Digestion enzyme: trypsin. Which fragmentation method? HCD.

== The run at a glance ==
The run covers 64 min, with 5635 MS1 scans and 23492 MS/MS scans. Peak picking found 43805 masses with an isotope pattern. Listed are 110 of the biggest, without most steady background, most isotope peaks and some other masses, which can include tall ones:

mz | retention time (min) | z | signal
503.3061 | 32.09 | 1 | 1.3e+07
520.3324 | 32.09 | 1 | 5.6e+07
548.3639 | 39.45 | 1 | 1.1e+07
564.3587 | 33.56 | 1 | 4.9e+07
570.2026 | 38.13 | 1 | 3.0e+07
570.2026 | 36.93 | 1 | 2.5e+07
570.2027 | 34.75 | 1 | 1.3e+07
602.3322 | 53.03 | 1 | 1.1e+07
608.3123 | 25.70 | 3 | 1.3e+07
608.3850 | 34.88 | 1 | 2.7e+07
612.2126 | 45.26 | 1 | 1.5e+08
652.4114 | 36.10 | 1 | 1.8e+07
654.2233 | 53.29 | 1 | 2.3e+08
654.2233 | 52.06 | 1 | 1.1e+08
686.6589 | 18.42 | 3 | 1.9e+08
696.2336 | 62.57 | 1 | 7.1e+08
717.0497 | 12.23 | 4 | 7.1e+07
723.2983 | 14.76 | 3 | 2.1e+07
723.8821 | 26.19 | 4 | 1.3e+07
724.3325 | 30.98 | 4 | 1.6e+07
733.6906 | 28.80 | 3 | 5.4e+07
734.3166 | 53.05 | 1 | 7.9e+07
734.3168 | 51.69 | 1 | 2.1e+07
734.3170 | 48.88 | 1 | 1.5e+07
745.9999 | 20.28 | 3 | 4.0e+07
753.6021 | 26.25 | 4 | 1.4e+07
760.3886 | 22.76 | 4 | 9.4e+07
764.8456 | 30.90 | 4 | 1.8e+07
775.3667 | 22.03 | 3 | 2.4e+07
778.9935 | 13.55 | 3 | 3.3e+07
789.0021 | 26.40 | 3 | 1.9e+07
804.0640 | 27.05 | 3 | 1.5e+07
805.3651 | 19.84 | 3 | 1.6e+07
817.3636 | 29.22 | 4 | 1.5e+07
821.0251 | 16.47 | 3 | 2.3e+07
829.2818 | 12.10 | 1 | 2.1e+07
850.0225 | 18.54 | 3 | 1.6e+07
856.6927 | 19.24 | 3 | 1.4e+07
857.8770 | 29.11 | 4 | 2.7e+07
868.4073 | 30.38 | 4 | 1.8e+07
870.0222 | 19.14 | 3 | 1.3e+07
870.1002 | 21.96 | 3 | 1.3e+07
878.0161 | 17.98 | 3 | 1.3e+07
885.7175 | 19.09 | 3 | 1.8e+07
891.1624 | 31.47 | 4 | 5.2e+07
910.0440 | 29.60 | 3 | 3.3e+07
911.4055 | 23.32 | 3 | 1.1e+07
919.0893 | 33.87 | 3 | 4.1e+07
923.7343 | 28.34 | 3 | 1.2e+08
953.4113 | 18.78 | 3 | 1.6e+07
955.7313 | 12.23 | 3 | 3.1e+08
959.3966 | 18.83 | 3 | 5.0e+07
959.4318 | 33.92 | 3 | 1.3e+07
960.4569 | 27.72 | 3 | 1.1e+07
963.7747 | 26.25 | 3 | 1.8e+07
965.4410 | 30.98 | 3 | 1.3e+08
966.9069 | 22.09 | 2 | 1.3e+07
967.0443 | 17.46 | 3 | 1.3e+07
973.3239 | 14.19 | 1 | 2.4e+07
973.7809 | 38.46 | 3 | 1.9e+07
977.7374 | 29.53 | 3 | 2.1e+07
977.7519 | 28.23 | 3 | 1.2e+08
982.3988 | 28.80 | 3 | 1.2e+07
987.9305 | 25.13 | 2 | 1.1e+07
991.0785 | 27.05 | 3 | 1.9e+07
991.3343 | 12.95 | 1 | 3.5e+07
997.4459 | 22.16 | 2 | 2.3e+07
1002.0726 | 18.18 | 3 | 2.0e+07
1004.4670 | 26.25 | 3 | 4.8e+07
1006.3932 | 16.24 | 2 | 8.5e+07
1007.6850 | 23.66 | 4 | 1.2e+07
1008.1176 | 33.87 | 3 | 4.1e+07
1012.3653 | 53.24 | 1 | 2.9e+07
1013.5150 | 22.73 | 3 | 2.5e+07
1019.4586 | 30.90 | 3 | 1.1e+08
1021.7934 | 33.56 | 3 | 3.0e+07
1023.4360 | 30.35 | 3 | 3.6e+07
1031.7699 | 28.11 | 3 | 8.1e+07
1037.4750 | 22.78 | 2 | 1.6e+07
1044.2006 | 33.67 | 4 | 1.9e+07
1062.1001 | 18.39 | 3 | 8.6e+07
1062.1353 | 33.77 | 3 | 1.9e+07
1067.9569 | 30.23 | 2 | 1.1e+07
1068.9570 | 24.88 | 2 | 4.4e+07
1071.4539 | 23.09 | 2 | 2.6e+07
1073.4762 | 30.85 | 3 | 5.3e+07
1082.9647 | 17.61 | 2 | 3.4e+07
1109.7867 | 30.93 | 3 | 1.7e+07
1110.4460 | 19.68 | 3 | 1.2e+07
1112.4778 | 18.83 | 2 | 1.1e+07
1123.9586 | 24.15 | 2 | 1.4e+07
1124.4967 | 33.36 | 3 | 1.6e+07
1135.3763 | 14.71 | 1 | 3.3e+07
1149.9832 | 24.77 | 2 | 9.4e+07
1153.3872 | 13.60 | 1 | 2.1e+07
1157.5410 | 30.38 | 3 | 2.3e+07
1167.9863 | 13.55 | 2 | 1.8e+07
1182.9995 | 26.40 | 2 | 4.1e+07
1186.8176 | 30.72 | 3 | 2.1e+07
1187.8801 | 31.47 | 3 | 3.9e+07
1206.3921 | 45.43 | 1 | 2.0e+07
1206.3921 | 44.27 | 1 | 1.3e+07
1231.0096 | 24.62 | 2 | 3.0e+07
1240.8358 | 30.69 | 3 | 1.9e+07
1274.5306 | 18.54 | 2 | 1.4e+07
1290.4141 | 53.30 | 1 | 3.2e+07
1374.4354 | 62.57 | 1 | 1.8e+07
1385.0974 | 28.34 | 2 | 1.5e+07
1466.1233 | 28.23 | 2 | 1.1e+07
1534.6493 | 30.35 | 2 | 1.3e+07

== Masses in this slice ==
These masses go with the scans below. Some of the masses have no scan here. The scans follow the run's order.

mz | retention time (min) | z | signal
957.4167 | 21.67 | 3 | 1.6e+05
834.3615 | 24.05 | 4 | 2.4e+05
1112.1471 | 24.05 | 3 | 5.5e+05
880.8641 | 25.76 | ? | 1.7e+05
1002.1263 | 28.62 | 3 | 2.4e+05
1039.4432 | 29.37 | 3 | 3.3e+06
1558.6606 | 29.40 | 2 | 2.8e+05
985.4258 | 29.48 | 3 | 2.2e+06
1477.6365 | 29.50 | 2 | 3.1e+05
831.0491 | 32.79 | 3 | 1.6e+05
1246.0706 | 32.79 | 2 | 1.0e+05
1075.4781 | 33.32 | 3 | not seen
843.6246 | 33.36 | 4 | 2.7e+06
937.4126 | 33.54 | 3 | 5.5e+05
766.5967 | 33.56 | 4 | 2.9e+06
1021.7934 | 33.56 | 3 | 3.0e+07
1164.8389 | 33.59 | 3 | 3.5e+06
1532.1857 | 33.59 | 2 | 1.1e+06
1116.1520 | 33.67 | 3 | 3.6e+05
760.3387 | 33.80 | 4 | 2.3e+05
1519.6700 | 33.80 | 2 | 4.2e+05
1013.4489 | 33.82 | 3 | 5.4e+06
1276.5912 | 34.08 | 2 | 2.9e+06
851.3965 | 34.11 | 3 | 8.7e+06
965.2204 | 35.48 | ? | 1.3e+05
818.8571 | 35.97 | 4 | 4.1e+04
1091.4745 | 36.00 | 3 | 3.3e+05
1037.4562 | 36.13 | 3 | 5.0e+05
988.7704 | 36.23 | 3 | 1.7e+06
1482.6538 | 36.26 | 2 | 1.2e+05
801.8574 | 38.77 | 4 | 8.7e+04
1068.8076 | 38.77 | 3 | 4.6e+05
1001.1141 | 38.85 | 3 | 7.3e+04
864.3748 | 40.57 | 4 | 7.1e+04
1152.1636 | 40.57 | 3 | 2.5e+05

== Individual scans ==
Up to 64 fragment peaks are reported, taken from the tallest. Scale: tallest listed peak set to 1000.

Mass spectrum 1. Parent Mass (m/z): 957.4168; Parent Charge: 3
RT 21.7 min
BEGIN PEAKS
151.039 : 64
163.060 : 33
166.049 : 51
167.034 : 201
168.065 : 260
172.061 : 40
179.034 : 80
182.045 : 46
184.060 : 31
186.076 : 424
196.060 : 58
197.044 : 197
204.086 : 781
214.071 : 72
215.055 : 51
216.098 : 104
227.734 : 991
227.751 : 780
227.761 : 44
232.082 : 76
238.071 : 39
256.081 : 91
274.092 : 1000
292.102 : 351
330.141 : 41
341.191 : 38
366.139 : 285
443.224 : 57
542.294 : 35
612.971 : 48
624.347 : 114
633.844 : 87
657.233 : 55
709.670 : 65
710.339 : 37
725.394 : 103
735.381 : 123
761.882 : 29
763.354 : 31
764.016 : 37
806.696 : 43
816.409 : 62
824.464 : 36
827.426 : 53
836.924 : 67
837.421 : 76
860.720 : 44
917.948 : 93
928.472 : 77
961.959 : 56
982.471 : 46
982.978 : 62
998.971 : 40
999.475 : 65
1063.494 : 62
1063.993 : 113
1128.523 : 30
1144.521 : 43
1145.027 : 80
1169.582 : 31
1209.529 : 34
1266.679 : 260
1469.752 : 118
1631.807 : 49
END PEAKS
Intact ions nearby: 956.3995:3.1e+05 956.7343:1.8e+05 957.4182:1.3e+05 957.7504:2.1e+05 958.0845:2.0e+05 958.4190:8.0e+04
Proposed sequence: NTNLVTPSVGHK plus O-linked sugar of composition HexNAc2Hex2NeuAc3 (+1603.551 Da), site not determined
Confidence in the match: 0.90
Peak identities:
ion	m/z
y3	341.191
y6	624.347
y7	725.394
y8	824.464
b2	216.098
b3	330.141
b4	443.224
b5	542.294
b8	827.426
HexNAc-2H2O oxonium	168.065
HexNAc-H2O oxonium	186.076
HexNAc oxonium	204.086
NeuAc-H2O oxonium	274.092
NeuAc oxonium	292.102
HexHexNAc oxonium	366.139
Y0++	633.844
HexHexNAcNeuAc oxonium	657.233
Y1++	735.381
Y0	1266.679
Y1	1469.752

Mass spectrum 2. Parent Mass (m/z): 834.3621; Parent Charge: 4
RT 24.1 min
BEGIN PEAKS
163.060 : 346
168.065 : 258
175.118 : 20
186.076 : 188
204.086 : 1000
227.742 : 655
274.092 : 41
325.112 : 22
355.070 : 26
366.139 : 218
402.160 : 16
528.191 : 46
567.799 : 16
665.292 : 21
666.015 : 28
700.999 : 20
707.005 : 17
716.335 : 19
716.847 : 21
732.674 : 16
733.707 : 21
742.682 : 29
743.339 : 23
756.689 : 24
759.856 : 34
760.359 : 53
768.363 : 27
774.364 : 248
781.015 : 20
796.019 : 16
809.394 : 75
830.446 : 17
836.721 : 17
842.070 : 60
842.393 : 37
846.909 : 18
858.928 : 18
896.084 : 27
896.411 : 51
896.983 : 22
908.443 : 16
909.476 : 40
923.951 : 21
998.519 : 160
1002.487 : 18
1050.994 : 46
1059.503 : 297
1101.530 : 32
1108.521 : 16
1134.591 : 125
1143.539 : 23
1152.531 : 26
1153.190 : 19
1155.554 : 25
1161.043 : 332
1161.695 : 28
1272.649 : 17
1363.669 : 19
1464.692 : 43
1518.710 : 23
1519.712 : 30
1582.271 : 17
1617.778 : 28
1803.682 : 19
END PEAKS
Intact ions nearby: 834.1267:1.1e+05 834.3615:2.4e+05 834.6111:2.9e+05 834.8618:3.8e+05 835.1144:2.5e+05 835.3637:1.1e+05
Proposed sequence: N(HexNAc2Hex5)GTEVVSC(cam)HPQGSTAGVVYR
Confidence in the match: 0.90
Peak identities:
ion	m/z
y1	175.118
y9	909.476
y11	1134.591
y11++	567.799
y13++	716.335
y14	1518.710
y14++	759.856
y15	1617.778
y15++	809.394
y16++	858.928
y19++	1002.487
b4	402.160
HexNAc-2H2O oxonium	168.065
HexNAc-H2O oxonium	186.076
HexNAc oxonium	204.086
HexHexNAc oxonium	366.139
Hex2HexNAc oxonium	528.191
Y1+++	774.364
Y3+++	896.084
Y0++	1059.503
Y1++	1161.043
y14++ isotope	760.359
Y3+++ isotope	896.411
y14 isotope	1519.712

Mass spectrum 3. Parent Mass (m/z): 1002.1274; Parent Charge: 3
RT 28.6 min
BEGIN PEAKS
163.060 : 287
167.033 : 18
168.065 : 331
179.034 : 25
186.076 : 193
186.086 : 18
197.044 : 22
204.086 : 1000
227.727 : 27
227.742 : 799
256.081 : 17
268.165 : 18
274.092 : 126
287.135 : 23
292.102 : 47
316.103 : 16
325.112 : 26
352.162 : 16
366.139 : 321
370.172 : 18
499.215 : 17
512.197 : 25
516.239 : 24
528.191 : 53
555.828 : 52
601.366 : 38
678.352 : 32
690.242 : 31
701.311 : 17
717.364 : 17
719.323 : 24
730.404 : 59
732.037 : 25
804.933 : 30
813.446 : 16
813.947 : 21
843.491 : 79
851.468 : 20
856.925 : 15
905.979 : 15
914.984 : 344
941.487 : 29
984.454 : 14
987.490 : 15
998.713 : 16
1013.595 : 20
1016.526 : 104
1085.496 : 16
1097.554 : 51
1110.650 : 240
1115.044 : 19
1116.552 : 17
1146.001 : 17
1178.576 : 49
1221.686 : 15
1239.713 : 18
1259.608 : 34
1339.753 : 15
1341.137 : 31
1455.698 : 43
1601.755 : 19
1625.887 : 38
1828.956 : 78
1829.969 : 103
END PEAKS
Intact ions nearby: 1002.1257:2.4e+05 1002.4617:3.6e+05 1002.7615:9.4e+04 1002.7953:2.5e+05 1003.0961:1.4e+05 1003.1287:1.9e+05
Proposed sequence: ANTTQPGIIEGGQVLK carrying about 1378 Da of N-glycan of unsettled composition
Confidence in the match: 0.90
Peak identities:
ion	m/z
y6	601.366
y7	730.404
y8	843.491
y10	1013.595
y11	1110.650
y11++	555.828
y13	1339.753
b2	186.086
b3	287.135
b5	516.239
y12-NH3	1221.686
b4-H2O	370.172
b5-NH3	499.215
HexNAc-2H2O oxonium	168.065
HexNAc-H2O oxonium	186.076
HexNAc oxonium	204.086
HexHexNAc oxonium	366.139
Hex2HexNAc oxonium	528.191
Y3+++	732.037
Y0++	813.446
Y1++	914.984
Y2++	1016.526
Y3++	1097.554
Y4++	1178.576
Y5++	1259.608
Y0	1625.887
Y1	1828.956
PGI internal	268.165
Y0++ isotope	813.947
Y1 isotope	1829.969

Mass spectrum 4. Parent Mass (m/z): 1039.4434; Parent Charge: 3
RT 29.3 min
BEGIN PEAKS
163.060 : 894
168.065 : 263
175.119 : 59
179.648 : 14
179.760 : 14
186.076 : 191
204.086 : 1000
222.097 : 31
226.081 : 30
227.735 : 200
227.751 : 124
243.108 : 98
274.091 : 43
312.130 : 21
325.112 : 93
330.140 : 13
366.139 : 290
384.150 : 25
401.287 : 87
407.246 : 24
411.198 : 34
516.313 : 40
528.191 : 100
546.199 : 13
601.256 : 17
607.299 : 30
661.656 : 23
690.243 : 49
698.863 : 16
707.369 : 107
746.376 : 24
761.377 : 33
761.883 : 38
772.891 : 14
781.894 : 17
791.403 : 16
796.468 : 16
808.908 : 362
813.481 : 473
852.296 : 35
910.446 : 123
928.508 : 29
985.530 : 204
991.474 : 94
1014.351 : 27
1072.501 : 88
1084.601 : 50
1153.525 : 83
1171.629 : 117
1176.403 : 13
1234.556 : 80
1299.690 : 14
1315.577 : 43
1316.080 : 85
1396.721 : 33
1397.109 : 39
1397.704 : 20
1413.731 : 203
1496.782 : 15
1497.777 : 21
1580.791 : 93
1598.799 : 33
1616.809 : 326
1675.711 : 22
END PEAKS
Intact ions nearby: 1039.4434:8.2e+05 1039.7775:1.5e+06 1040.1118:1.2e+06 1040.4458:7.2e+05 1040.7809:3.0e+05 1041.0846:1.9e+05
Proposed sequence: NQSVGDPTVDLIR carrying about 1703 Da of N-glycan of unsettled composition
Confidence in the match: 0.90
Peak identities:
ion	m/z
y1	175.119
y3	401.287
y4	516.313
y7	813.481
y7++	407.246
y8	928.508
y9	985.530
y10	1084.601
y11	1171.629
y12	1299.690
b2	243.108
b3	330.140
b6	601.256
b2-NH3	226.081
b3-H2O	312.130
b4-H2O	411.198
HexNAc-2H2O oxonium	168.065
HexNAc-H2O oxonium	186.076
HexNAc oxonium	204.086
HexHexNAc oxonium	366.139
Hex2HexNAc oxonium	528.191
Y2+++	607.299
Y0++	707.369
Y1++	808.908
Y2++	910.446
Y3++	991.474
Y4++	1072.501
Y5++	1153.525
Y0	1413.731
Y1	1616.809

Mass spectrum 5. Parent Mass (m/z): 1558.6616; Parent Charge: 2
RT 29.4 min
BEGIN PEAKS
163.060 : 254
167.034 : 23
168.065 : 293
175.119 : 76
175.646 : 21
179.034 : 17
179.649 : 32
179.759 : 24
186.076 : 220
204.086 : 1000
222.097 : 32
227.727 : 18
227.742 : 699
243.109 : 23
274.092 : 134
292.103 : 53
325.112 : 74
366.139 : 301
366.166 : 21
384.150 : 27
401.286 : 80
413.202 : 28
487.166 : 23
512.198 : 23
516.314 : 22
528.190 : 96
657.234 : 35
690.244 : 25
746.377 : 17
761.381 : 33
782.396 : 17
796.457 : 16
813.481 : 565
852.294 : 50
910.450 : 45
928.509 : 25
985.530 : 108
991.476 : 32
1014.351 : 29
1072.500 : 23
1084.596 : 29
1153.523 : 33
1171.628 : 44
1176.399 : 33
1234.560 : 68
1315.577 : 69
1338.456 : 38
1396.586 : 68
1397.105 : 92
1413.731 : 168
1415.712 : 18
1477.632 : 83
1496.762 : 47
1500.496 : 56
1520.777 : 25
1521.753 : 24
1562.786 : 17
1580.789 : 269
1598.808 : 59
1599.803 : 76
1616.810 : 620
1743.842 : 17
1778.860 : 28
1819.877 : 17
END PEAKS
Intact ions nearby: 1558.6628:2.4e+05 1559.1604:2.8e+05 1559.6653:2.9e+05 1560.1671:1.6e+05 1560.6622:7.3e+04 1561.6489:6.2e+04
Proposed sequence: NQSVGDPTVDLIR, glycosylated (about 1703 Da of glycan, composition uncertain)
Confidence in the match: 0.90
Peak identities:
ion	m/z
y1	175.119
y3	401.286
y4	516.314
y7	813.481
y8	928.509
y9	985.530
y10	1084.596
y11	1171.628
b2	243.109
y7-NH3	796.457
HexNAc-2H2O oxonium	168.065
HexNAc-H2O oxonium	186.076
HexNAc oxonium	204.086
HexHexNAc oxonium	366.139
Hex2HexNAc oxonium	528.190
Y2++	910.450
Y3++	991.476
Y4++	1072.500
Y5++	1153.523
Y0	1413.731
Y1	1616.810
Y2	1819.877
DPTV internal	413.202

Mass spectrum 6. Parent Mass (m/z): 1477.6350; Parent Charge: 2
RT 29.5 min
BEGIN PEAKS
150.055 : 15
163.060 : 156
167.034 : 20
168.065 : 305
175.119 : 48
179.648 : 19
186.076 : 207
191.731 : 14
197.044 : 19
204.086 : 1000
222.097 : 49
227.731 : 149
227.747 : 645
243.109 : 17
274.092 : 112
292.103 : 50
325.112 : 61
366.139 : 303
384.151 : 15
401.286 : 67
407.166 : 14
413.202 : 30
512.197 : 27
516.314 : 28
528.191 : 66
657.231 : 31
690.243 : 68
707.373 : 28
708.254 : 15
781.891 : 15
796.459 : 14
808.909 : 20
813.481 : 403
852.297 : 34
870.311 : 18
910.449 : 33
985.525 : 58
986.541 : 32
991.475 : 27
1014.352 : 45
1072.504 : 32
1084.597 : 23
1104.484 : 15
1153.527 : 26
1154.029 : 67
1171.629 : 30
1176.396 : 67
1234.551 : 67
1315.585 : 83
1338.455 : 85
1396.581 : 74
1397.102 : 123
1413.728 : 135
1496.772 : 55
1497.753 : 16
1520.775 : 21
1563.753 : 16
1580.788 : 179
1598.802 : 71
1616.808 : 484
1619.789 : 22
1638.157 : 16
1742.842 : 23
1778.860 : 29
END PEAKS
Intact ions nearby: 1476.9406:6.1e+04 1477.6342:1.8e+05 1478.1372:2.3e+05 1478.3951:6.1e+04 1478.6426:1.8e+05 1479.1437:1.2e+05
Proposed sequence: NQSVGDPTVDLIR plus an N-glycan near 1541 Da; its composition is open
Confidence in the match: 0.90
Peak identities:
ion	m/z
y1	175.119
y3	401.286
y4	516.314
y7	813.481
y9	985.525
y10	1084.597
y11	1171.629
b2	243.109
y7-NH3	796.459
HexNAc-2H2O oxonium	168.065
HexNAc-H2O oxonium	186.076
HexNAc oxonium	204.086
HexHexNAc oxonium	366.139
Hex2HexNAc oxonium	528.191
Y0++	707.373
Y1++	808.909
Y2++	910.449
Y3++	991.475
Y4++	1072.504
Y5++	1153.527
Y0	1413.728
Y1	1616.808
DPTV internal	413.202
Y5++ isotope	1154.029

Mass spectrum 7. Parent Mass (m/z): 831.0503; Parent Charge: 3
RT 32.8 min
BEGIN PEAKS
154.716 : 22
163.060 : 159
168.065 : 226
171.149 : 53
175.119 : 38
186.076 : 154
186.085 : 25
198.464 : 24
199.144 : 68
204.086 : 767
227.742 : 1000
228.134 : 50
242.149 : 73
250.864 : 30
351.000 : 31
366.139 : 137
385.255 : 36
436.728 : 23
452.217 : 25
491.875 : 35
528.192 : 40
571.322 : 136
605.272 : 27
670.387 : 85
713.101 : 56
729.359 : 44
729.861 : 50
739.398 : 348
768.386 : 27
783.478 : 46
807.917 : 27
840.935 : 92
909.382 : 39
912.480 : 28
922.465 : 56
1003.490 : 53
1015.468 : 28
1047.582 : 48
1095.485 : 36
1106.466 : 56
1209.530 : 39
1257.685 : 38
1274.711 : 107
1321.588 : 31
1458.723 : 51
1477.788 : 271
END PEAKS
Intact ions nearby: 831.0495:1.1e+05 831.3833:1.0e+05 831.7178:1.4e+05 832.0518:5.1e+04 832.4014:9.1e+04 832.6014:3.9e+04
Proposed sequence: LN(HexNAc2Hex5)YTLVGEPLR
Confidence in the match: 0.90
Peak identities:
ion	m/z
y1	175.119
y3	385.255
y5	571.322
y6	670.387
y7	783.478
y9	1047.582
b2	228.134
HexNAc-2H2O oxonium	168.065
HexNAc-H2O oxonium	186.076
HexNAc oxonium	204.086
HexHexNAc oxonium	366.139
Hex2HexNAc oxonium	528.192
Y1++	739.398
Y2++	840.935
Y0	1274.711
Y1	1477.788

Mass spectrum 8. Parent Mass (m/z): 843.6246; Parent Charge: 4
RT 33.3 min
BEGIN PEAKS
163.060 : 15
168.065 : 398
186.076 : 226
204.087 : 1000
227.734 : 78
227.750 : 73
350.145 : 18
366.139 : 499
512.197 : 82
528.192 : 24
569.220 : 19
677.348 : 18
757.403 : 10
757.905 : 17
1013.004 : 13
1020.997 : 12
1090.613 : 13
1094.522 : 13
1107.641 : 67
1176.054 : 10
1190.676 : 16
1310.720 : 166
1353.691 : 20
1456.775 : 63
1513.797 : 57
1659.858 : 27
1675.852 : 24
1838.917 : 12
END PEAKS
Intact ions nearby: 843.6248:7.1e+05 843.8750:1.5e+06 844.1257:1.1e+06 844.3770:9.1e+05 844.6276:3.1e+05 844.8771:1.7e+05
Proposed sequence: no confident match

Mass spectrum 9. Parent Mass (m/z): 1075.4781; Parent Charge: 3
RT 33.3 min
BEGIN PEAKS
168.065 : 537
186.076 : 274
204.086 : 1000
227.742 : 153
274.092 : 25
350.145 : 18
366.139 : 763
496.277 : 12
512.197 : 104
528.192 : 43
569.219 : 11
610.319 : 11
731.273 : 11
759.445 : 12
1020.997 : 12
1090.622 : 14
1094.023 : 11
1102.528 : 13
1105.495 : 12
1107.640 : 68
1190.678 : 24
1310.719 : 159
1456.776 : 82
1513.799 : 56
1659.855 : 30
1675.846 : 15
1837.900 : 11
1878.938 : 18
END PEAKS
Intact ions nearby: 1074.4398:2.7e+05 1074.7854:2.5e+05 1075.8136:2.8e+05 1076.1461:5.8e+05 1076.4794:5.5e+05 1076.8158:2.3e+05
Proposed sequence: VLTLANFTTK with an N-glycan of about 2117 Da, composition not settled
Confidence in the match: 0.90
Peak identities:
ion	m/z
y4	496.277
y5	610.319
b7	759.445
HexNAc-2H2O oxonium	168.065
HexNAc-H2O oxonium	186.076
HexNAc oxonium	204.086
NeuAc-H2O oxonium	274.092
HexHexNAc oxonium	366.139
Hex2HexNAc oxonium	528.192
Y0	1107.640
Y1	1310.719
Y2	1513.799
Y3	1675.846
Y4	1837.900

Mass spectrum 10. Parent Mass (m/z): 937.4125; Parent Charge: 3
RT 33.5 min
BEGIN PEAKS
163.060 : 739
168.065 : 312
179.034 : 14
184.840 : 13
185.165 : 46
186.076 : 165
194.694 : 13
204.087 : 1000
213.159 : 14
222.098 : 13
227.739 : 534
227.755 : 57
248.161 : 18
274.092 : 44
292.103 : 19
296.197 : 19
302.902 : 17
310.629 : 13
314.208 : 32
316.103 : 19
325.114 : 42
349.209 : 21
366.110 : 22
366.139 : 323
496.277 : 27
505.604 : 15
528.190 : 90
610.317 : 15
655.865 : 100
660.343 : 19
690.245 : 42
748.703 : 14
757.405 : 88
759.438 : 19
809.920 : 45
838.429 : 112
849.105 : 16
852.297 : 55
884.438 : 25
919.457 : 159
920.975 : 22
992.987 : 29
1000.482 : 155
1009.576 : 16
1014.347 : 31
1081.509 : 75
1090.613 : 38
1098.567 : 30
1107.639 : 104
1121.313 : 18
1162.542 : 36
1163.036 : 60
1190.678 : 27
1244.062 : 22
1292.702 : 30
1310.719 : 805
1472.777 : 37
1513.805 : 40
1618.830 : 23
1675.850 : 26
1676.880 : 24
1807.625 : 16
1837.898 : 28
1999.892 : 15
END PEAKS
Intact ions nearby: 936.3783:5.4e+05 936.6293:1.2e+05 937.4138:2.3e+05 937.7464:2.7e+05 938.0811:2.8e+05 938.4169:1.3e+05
Proposed sequence: VLTLANFTTK carrying about 1703 Da of N-glycan of unsettled composition
Confidence in the match: 0.90
Peak identities:
ion	m/z
y2	248.161
y3	349.209
y4	496.277
y5	610.317
b2	213.159
b3	314.208
b7	759.438
b3-H2O	296.197
a2	185.165
HexNAc-2H2O oxonium	168.065
HexNAc-H2O oxonium	186.076
HexNAc oxonium	204.087
HexHexNAc oxonium	366.139
Hex2HexNAc oxonium	528.190
Y1++	655.865
Y2++	757.405
Y3++	838.429
Y4++	919.457
Y5++	1000.482
Y0	1107.639
Y1	1310.719
Y2	1513.805
Y3	1675.850
Y4	1837.898

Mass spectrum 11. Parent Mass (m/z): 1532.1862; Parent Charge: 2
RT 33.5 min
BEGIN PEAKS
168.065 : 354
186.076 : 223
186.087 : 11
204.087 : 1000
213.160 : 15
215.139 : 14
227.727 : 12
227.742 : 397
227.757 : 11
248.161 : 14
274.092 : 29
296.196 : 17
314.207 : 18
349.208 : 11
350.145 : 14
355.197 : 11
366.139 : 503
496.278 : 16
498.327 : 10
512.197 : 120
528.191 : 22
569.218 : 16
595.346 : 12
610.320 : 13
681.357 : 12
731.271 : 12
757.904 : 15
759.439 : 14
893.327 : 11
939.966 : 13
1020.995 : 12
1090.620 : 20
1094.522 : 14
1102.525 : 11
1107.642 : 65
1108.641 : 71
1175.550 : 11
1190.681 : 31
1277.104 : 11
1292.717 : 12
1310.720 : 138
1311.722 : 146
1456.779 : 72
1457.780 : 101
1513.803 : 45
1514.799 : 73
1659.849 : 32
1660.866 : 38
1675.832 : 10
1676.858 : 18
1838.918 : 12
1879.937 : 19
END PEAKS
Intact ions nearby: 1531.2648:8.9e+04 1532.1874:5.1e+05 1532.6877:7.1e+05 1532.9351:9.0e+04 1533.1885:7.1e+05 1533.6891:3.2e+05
Proposed sequence: VLTLANFTTK plus an N-glycan near 1956 Da; its composition is open
Confidence in the match: 0.90
Peak identities:
ion	m/z
y2	248.161
y3	349.208
y4	496.278
y5	610.320
y6	681.357
b2	213.160
b3	314.207
b5	498.327
b7	759.439
b3-H2O	296.196
b6-NH3	595.346
HexNAc-2H2O oxonium	168.065
HexNAc-H2O oxonium	186.076
HexNAc oxonium	204.087
HexHexNAc oxonium	366.139
HexHexNAcFuc oxonium	512.197
Hex2HexNAc oxonium	528.191
Y0	1107.642
Y1	1310.720
Y1+Fuc	1456.779
Y2	1513.803
Y2+Fuc	1659.849
AN internal	186.087
LT internal	215.139
Y0 isotope	1108.641
Y1 isotope	1311.722
Y1+Fuc isotope	1457.780
Y2 isotope	1514.799
Y2+Fuc isotope	1660.866

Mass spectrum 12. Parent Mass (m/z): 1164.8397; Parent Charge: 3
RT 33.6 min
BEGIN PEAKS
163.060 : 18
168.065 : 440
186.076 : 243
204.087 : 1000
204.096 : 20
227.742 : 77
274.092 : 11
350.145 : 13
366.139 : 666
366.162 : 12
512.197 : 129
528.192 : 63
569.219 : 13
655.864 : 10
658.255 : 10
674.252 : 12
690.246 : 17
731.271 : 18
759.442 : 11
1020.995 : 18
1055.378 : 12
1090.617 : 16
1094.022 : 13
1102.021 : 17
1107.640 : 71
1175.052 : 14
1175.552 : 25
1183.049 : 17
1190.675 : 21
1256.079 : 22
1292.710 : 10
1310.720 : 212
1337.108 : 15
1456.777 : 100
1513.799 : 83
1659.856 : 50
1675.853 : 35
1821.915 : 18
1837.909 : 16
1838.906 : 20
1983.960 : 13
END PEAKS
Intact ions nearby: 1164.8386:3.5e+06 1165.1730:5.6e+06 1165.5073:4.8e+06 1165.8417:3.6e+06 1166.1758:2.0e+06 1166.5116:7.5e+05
Proposed sequence: no reliable match

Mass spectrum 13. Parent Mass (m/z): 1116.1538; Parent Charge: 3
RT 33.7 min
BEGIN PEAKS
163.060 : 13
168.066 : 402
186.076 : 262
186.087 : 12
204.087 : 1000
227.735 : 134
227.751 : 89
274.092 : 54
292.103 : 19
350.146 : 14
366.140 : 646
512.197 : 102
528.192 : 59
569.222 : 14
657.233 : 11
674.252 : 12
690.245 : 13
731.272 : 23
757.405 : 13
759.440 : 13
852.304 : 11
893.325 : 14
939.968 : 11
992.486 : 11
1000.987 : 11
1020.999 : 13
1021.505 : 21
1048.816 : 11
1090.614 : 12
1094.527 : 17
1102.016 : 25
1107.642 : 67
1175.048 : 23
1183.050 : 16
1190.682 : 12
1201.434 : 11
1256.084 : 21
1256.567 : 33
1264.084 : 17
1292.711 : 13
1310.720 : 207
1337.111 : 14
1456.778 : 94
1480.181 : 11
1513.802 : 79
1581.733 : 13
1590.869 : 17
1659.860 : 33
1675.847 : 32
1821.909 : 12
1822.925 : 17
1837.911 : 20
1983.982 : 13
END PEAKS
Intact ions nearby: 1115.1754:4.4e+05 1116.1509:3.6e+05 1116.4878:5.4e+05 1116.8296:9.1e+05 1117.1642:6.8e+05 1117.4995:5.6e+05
Proposed sequence: unknown

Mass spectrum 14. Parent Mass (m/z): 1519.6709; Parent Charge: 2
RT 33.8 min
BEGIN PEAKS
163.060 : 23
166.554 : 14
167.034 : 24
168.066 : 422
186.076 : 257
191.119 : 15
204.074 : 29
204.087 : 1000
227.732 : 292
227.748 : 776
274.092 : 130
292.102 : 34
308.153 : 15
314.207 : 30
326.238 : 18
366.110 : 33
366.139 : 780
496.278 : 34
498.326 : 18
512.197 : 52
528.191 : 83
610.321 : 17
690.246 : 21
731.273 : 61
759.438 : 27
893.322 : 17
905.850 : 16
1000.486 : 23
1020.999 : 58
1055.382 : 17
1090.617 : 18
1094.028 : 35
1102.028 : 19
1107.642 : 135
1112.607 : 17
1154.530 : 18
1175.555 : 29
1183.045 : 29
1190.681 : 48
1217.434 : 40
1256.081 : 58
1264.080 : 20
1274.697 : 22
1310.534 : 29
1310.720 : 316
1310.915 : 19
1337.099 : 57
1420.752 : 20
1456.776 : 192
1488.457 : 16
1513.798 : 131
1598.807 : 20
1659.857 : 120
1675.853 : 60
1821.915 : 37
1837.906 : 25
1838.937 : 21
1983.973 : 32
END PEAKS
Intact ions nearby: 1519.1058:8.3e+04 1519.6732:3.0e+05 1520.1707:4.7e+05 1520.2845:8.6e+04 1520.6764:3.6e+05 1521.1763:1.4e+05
Proposed sequence: VLTLANFTTK carrying about 1931 Da of N-glycan of unsettled composition
Confidence in the match: 0.90
Peak identities:
ion	m/z
y4	496.278
y5	610.321
b3	314.207
b5	498.326
b7	759.438
HexNAc-2H2O oxonium	168.066
HexNAc-H2O oxonium	186.076
HexNAc oxonium	204.087
HexHexNAc oxonium	366.139
HexHexNAcFuc oxonium	512.197
Hex2HexNAc oxonium	528.191
Y5++	1000.486
Y0	1107.642
Y1	1310.720
Y1+Fuc	1456.776
Y2	1513.798
Y2+Fuc	1659.857
Y3	1675.853
Y4	1837.906

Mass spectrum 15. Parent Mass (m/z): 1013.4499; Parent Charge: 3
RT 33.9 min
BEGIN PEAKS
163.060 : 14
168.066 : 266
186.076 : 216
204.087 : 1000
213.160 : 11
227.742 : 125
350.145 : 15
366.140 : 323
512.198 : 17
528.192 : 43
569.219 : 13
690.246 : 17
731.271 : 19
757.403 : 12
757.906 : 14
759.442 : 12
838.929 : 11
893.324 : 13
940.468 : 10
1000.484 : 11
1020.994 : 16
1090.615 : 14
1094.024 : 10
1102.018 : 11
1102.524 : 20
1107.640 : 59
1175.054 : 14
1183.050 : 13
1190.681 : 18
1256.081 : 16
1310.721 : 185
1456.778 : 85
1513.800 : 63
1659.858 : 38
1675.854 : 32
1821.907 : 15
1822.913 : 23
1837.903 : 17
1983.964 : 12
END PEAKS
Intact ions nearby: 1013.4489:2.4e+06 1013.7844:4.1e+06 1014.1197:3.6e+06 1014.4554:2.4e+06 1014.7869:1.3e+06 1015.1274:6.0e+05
Proposed sequence: VLTLAN(HexNAc4Hex6Fuc1)FTTK
Confidence in the match: 0.90
Peak identities:
ion	m/z
b2	213.160
b7	759.442
HexNAc-2H2O oxonium	168.066
HexNAc-H2O oxonium	186.076
HexNAc oxonium	204.087
HexHexNAc oxonium	366.140
HexHexNAcFuc oxonium	512.198
Hex2HexNAc oxonium	528.192
Y2++	757.403
Y5++	1000.484
Y0	1107.640
Y1	1310.721
Y1+Fuc	1456.778
Y2	1513.800
Y2+Fuc	1659.858
Y3	1675.854
Y4	1837.903
Y2++ isotope	757.906

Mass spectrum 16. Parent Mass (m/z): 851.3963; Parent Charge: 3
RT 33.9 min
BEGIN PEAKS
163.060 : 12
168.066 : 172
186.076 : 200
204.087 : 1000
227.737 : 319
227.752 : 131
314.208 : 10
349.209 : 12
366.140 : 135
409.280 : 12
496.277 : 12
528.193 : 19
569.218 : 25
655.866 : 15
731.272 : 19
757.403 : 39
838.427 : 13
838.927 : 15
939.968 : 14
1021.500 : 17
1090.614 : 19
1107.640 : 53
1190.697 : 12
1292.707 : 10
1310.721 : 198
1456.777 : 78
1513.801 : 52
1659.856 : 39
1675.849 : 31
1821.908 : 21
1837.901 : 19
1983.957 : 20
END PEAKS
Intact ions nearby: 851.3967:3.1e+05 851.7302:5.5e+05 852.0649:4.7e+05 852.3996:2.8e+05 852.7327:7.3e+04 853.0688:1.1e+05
Proposed sequence: VLTLAN(HexNAc4Hex3Fuc1)FTTK
Confidence in the match: 0.90
Peak identities:
ion	m/z
y3	349.209
y4	496.277
b3	314.208
b4-H2O	409.280
HexNAc-2H2O oxonium	168.066
HexNAc-H2O oxonium	186.076
HexNAc oxonium	204.087
HexHexNAc oxonium	366.140
Hex2HexNAc oxonium	528.193
Y1++	655.866
Y2++	757.403
Y3++	838.427
Y0	1107.640
Y1	1310.721
Y1+Fuc	1456.777
Y2	1513.801
Y2+Fuc	1659.856
Y3	1675.849
Y4	1837.901
Y3++ isotope	838.927

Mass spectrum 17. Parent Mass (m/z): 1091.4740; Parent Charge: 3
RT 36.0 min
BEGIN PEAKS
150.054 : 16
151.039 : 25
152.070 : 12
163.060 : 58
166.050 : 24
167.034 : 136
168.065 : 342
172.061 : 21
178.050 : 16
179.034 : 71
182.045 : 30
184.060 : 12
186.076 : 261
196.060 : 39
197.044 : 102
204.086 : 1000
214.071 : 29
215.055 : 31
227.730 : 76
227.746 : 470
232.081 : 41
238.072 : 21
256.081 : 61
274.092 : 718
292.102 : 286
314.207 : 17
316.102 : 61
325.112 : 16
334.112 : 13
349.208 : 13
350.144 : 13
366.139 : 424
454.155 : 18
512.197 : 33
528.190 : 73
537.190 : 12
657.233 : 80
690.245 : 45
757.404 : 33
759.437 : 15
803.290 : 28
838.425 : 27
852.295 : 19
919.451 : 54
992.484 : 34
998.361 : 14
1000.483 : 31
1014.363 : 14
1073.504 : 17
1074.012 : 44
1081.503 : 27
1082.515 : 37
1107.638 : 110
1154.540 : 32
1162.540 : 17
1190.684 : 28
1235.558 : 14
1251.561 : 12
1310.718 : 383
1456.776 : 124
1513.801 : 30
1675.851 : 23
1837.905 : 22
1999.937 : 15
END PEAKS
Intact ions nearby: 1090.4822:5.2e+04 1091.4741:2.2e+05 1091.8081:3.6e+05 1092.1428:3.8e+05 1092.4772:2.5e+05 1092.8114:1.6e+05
Proposed sequence: VLTLANFTTK carrying about 2165 Da of N-glycan of unsettled composition
Confidence in the match: 0.90
Peak identities:
ion	m/z
y3	349.208
b3	314.207
b7	759.437
HexNAc-2H2O oxonium	168.065
HexNAc-H2O oxonium	186.076
HexNAc oxonium	204.086
NeuAc-H2O oxonium	274.092
NeuAc oxonium	292.102
HexHexNAc oxonium	366.139
HexHexNAcFuc oxonium	512.197
Hex2HexNAc oxonium	528.190
HexHexNAcNeuAc oxonium	657.233
Y2++	757.404
Y3++	838.425
Y4++	919.451
Y5++	1000.483
Y0	1107.638
Y1	1310.718
Y1+Fuc	1456.776
Y2	1513.801
Y3	1675.851
Y4	1837.905
Y5	1999.937

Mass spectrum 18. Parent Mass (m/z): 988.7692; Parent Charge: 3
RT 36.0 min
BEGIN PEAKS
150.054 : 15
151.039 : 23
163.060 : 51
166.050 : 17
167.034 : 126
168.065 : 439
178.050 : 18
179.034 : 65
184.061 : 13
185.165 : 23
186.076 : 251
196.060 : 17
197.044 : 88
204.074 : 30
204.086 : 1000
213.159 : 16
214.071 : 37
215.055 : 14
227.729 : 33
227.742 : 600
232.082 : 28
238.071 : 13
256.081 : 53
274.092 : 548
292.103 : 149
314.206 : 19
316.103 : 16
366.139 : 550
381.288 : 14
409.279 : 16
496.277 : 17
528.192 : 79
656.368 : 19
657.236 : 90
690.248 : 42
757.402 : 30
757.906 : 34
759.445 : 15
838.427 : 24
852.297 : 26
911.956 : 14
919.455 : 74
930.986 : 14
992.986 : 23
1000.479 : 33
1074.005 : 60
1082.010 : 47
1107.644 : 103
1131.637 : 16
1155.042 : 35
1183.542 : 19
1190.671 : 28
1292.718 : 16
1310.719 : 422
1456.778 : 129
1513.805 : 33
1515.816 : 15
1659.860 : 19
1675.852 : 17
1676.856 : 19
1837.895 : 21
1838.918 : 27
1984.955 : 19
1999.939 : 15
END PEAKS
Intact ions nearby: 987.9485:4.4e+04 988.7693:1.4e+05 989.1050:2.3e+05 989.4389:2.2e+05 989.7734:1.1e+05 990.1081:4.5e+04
Proposed sequence: VLTLAN(HexNAc3Hex5Fuc1NeuAc1)FTTK
Confidence in the match: 0.90
Peak identities:
ion	m/z
y4	496.277
b2	213.159
b3	314.206
b7	759.445
b4-H2O	409.279
a2	185.165
HexNAc-2H2O oxonium	168.065
HexNAc-H2O oxonium	186.076
HexNAc oxonium	204.086
NeuAc-H2O oxonium	274.092
NeuAc oxonium	292.103
HexHexNAc oxonium	366.139
Hex2HexNAc oxonium	528.192
HexHexNAcNeuAc oxonium	657.236
Y2++	757.402
Y3++	838.427
Y4++	919.455
Y5++	1000.479
Y0	1107.644
Y1	1310.719
Y1+Fuc	1456.778
Y2	1513.805
Y2+Fuc	1659.860
Y3	1675.852
Y4	1837.895
Y5	1999.939
Y2++ isotope	757.906
Y3 isotope	1676.856

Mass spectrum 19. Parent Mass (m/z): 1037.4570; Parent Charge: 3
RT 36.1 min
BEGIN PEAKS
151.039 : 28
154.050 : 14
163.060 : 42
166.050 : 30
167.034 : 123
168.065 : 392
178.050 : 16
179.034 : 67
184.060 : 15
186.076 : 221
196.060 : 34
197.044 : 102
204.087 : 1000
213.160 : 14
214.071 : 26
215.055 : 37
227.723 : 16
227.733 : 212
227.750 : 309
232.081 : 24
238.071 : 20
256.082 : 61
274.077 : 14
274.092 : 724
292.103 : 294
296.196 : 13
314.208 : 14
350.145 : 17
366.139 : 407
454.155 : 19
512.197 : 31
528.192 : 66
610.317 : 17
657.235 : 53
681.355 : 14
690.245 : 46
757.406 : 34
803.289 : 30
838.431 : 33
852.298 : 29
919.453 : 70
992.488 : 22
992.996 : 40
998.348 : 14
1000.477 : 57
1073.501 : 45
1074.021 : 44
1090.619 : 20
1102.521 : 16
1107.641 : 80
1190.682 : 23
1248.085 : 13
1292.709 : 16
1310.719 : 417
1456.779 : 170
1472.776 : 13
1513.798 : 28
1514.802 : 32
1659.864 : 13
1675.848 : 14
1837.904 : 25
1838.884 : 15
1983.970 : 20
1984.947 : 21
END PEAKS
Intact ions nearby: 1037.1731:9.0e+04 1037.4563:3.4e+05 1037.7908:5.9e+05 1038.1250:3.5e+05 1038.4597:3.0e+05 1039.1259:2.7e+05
Proposed sequence: VLTLANFTTK, glycosylated (about 2003 Da of glycan, composition uncertain)
Confidence in the match: 0.90
Peak identities:
ion	m/z
y5	610.317
y6	681.355
b2	213.160
b3	314.208
b3-H2O	296.196
HexNAc-2H2O oxonium	168.065
HexNAc-H2O oxonium	186.076
HexNAc oxonium	204.087
NeuAc-H2O oxonium	274.092
NeuAc oxonium	292.103
HexHexNAc oxonium	366.139
HexHexNAcFuc oxonium	512.197
Hex2HexNAc oxonium	528.192
HexHexNAcNeuAc oxonium	657.235
Y2++	757.406
Y3++	838.431
Y4++	919.453
Y5++	1000.477
Y0	1107.641
Y1	1310.719
Y1+Fuc	1456.779
Y2	1513.798
Y2+Fuc	1659.864
Y3	1675.848
Y4	1837.904
Y2 isotope	1514.802

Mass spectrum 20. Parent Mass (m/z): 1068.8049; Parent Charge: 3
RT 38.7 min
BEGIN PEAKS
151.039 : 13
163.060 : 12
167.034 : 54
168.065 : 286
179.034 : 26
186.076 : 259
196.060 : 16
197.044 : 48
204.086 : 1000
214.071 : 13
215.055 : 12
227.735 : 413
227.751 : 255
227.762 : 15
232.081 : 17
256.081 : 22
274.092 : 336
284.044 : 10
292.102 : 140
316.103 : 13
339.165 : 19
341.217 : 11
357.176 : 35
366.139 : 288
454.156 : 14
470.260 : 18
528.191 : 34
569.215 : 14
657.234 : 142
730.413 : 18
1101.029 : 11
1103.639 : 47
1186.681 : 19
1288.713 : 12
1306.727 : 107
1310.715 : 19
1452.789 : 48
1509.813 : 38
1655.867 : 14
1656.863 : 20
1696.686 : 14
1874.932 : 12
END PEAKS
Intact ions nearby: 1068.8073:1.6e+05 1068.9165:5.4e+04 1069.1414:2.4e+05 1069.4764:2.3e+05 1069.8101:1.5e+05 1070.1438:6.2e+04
Proposed sequence: ELNILFLN(HexNAc5Hex4Fuc1NeuAc1)K
Confidence in the match: 0.90
Peak identities:
ion	m/z
b3	357.176
b4	470.260
b6	730.413
b3-H2O	339.165
HexNAc-2H2O oxonium	168.065
HexNAc-H2O oxonium	186.076
HexNAc oxonium	204.086
NeuAc-H2O oxonium	274.092
NeuAc oxonium	292.102
HexHexNAc oxonium	366.139
Hex2HexNAc oxonium	528.191
HexHexNAcNeuAc oxonium	657.234
Y0	1103.639
Y1	1306.727
Y1+Fuc	1452.789
Y2	1509.813
Y2+Fuc	1655.867
LNI internal	341.217
Y2+Fuc isotope	1656.863

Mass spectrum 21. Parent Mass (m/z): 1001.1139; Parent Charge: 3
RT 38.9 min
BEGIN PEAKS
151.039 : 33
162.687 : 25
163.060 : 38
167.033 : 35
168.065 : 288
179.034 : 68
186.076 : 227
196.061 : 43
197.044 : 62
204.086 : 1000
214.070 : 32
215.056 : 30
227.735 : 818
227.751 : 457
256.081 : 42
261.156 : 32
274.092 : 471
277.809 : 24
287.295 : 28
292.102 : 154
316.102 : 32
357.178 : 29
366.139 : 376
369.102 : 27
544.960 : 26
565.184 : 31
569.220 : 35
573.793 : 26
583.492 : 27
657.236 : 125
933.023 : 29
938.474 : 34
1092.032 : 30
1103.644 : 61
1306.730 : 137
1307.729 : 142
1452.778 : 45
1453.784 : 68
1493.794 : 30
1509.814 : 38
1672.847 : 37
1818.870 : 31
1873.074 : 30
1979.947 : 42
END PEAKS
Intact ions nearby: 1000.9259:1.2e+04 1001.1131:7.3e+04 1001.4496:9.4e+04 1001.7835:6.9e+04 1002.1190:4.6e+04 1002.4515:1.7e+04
Proposed sequence: ELNILFLN(HexNAc4Hex4Fuc1NeuAc1)K
Confidence in the match: 0.90
Peak identities:
ion	m/z
y2	261.156
b3	357.178
HexNAc-2H2O oxonium	168.065
HexNAc-H2O oxonium	186.076
HexNAc oxonium	204.086
NeuAc-H2O oxonium	274.092
NeuAc oxonium	292.102
HexHexNAc oxonium	366.139
HexHexNAcNeuAc oxonium	657.236
Y0	1103.644
Y1	1306.730
Y1+Fuc	1452.778
Y2	1509.814
Y1 isotope	1307.729
Y1+Fuc isotope	1453.784

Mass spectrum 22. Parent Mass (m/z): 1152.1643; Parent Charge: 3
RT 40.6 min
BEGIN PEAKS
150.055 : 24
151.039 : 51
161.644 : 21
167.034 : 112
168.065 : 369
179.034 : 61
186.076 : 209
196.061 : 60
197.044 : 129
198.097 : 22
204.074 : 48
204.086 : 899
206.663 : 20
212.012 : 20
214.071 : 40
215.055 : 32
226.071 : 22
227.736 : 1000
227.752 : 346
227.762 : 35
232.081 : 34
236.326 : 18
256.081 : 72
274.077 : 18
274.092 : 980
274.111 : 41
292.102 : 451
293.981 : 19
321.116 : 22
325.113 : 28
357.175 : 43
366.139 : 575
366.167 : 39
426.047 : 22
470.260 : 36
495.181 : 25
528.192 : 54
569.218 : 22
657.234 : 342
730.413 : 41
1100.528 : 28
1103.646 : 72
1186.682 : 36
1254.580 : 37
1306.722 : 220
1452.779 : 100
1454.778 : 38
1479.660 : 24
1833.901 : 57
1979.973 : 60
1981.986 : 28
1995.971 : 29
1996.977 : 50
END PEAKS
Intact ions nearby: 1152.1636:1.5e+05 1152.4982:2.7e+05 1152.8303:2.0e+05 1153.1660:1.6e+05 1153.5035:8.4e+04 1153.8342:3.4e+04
Proposed sequence: ELNILFLN(HexNAc4Hex5Fuc1NeuAc2)K
Confidence in the match: 0.90
Peak identities:
ion	m/z
b3	357.175
b4	470.260
b6	730.413
HexNAc-2H2O oxonium	168.065
HexNAc-H2O oxonium	186.076
HexNAc oxonium	204.086
NeuAc-H2O oxonium	274.092
NeuAc oxonium	292.102
HexHexNAc oxonium	366.139
Hex2HexNAc oxonium	528.192
HexHexNAcNeuAc oxonium	657.234
Y0	1103.646
Y1	1306.722
Y1+Fuc	1452.779
Y4	1833.901
Y5	1995.971
Y5 isotope	1996.977

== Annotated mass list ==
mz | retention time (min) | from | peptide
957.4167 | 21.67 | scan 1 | NTNLVTPSVGHK and O-linked sugar of composition HexNAc2Hex2NeuAc3 (+1603.551 Da), position not fixed by the fragments
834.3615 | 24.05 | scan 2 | N(HexNAc2Hex5)GTEVVSC(cam)HPQGSTAGVVYR
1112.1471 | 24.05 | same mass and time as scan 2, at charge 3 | N(HexNAc2Hex5)GTEVVSC(cam)HPQGSTAGVVYR
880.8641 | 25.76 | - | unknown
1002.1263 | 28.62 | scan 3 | ANTTQPGIIEGGQVLK carrying about 1378 Da of N-glycan of unsettled composition
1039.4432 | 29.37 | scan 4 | NQSVGDPTVDLIR with an N-glycan of about 1703 Da, composition not settled
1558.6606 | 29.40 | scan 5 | NQSVGDPTVDLIR carrying about 1703 Da of N-glycan of unsettled composition
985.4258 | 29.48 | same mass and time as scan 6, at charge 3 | NQSVGDPTVDLIR plus an N-glycan near 1541 Da; its composition is open
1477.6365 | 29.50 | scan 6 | NQSVGDPTVDLIR carrying about 1541 Da of N-glycan of unsettled composition
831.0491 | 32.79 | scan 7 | LN(HexNAc2Hex5)YTLVGEPLR
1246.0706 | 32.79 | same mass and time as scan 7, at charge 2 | LN(HexNAc2Hex5)YTLVGEPLR
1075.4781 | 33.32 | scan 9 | VLTLANFTTK plus an N-glycan near 2117 Da; its composition is open
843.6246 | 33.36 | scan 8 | unknown
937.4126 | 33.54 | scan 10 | VLTLANFTTK with an N-glycan of about 1703 Da, composition not settled
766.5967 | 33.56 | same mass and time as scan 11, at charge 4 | VLTLANFTTK carrying about 1956 Da of N-glycan of unsettled composition
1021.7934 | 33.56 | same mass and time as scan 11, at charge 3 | VLTLANFTTK plus an N-glycan near 1956 Da; its composition is open
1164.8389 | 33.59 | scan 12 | unknown
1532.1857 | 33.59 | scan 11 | VLTLANFTTK carrying about 1956 Da of N-glycan of unsettled composition
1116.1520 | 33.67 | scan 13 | unknown
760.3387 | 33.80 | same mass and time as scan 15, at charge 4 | VLTLAN(HexNAc4Hex6Fuc1)FTTK
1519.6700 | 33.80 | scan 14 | VLTLANFTTK carrying about 1931 Da of N-glycan of unsettled composition
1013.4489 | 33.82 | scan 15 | VLTLAN(HexNAc4Hex6Fuc1)FTTK
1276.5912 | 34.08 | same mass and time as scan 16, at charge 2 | VLTLAN(HexNAc4Hex3Fuc1)FTTK
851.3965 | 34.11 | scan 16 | VLTLAN(HexNAc4Hex3Fuc1)FTTK
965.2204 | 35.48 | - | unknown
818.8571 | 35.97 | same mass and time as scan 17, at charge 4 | VLTLANFTTK carrying about 2165 Da of N-glycan of unsettled composition
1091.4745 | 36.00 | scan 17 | VLTLANFTTK plus an N-glycan near 2165 Da; its composition is open
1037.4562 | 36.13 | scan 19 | VLTLANFTTK carrying about 2003 Da of N-glycan of unsettled composition
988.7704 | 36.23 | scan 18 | VLTLAN(HexNAc3Hex5Fuc1NeuAc1)FTTK
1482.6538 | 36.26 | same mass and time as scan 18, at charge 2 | VLTLAN(HexNAc3Hex5Fuc1NeuAc1)FTTK
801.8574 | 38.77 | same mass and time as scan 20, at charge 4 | ELNILFLN(HexNAc5Hex4Fuc1NeuAc1)K
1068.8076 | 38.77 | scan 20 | ELNILFLN(HexNAc5Hex4Fuc1NeuAc1)K
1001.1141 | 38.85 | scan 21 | ELNILFLN(HexNAc4Hex4Fuc1NeuAc1)K
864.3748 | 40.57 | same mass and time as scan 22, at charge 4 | ELNILFLN(HexNAc4Hex5Fuc1NeuAc2)K
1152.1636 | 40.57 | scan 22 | ELNILFLN(HexNAc4Hex5Fuc1NeuAc2)K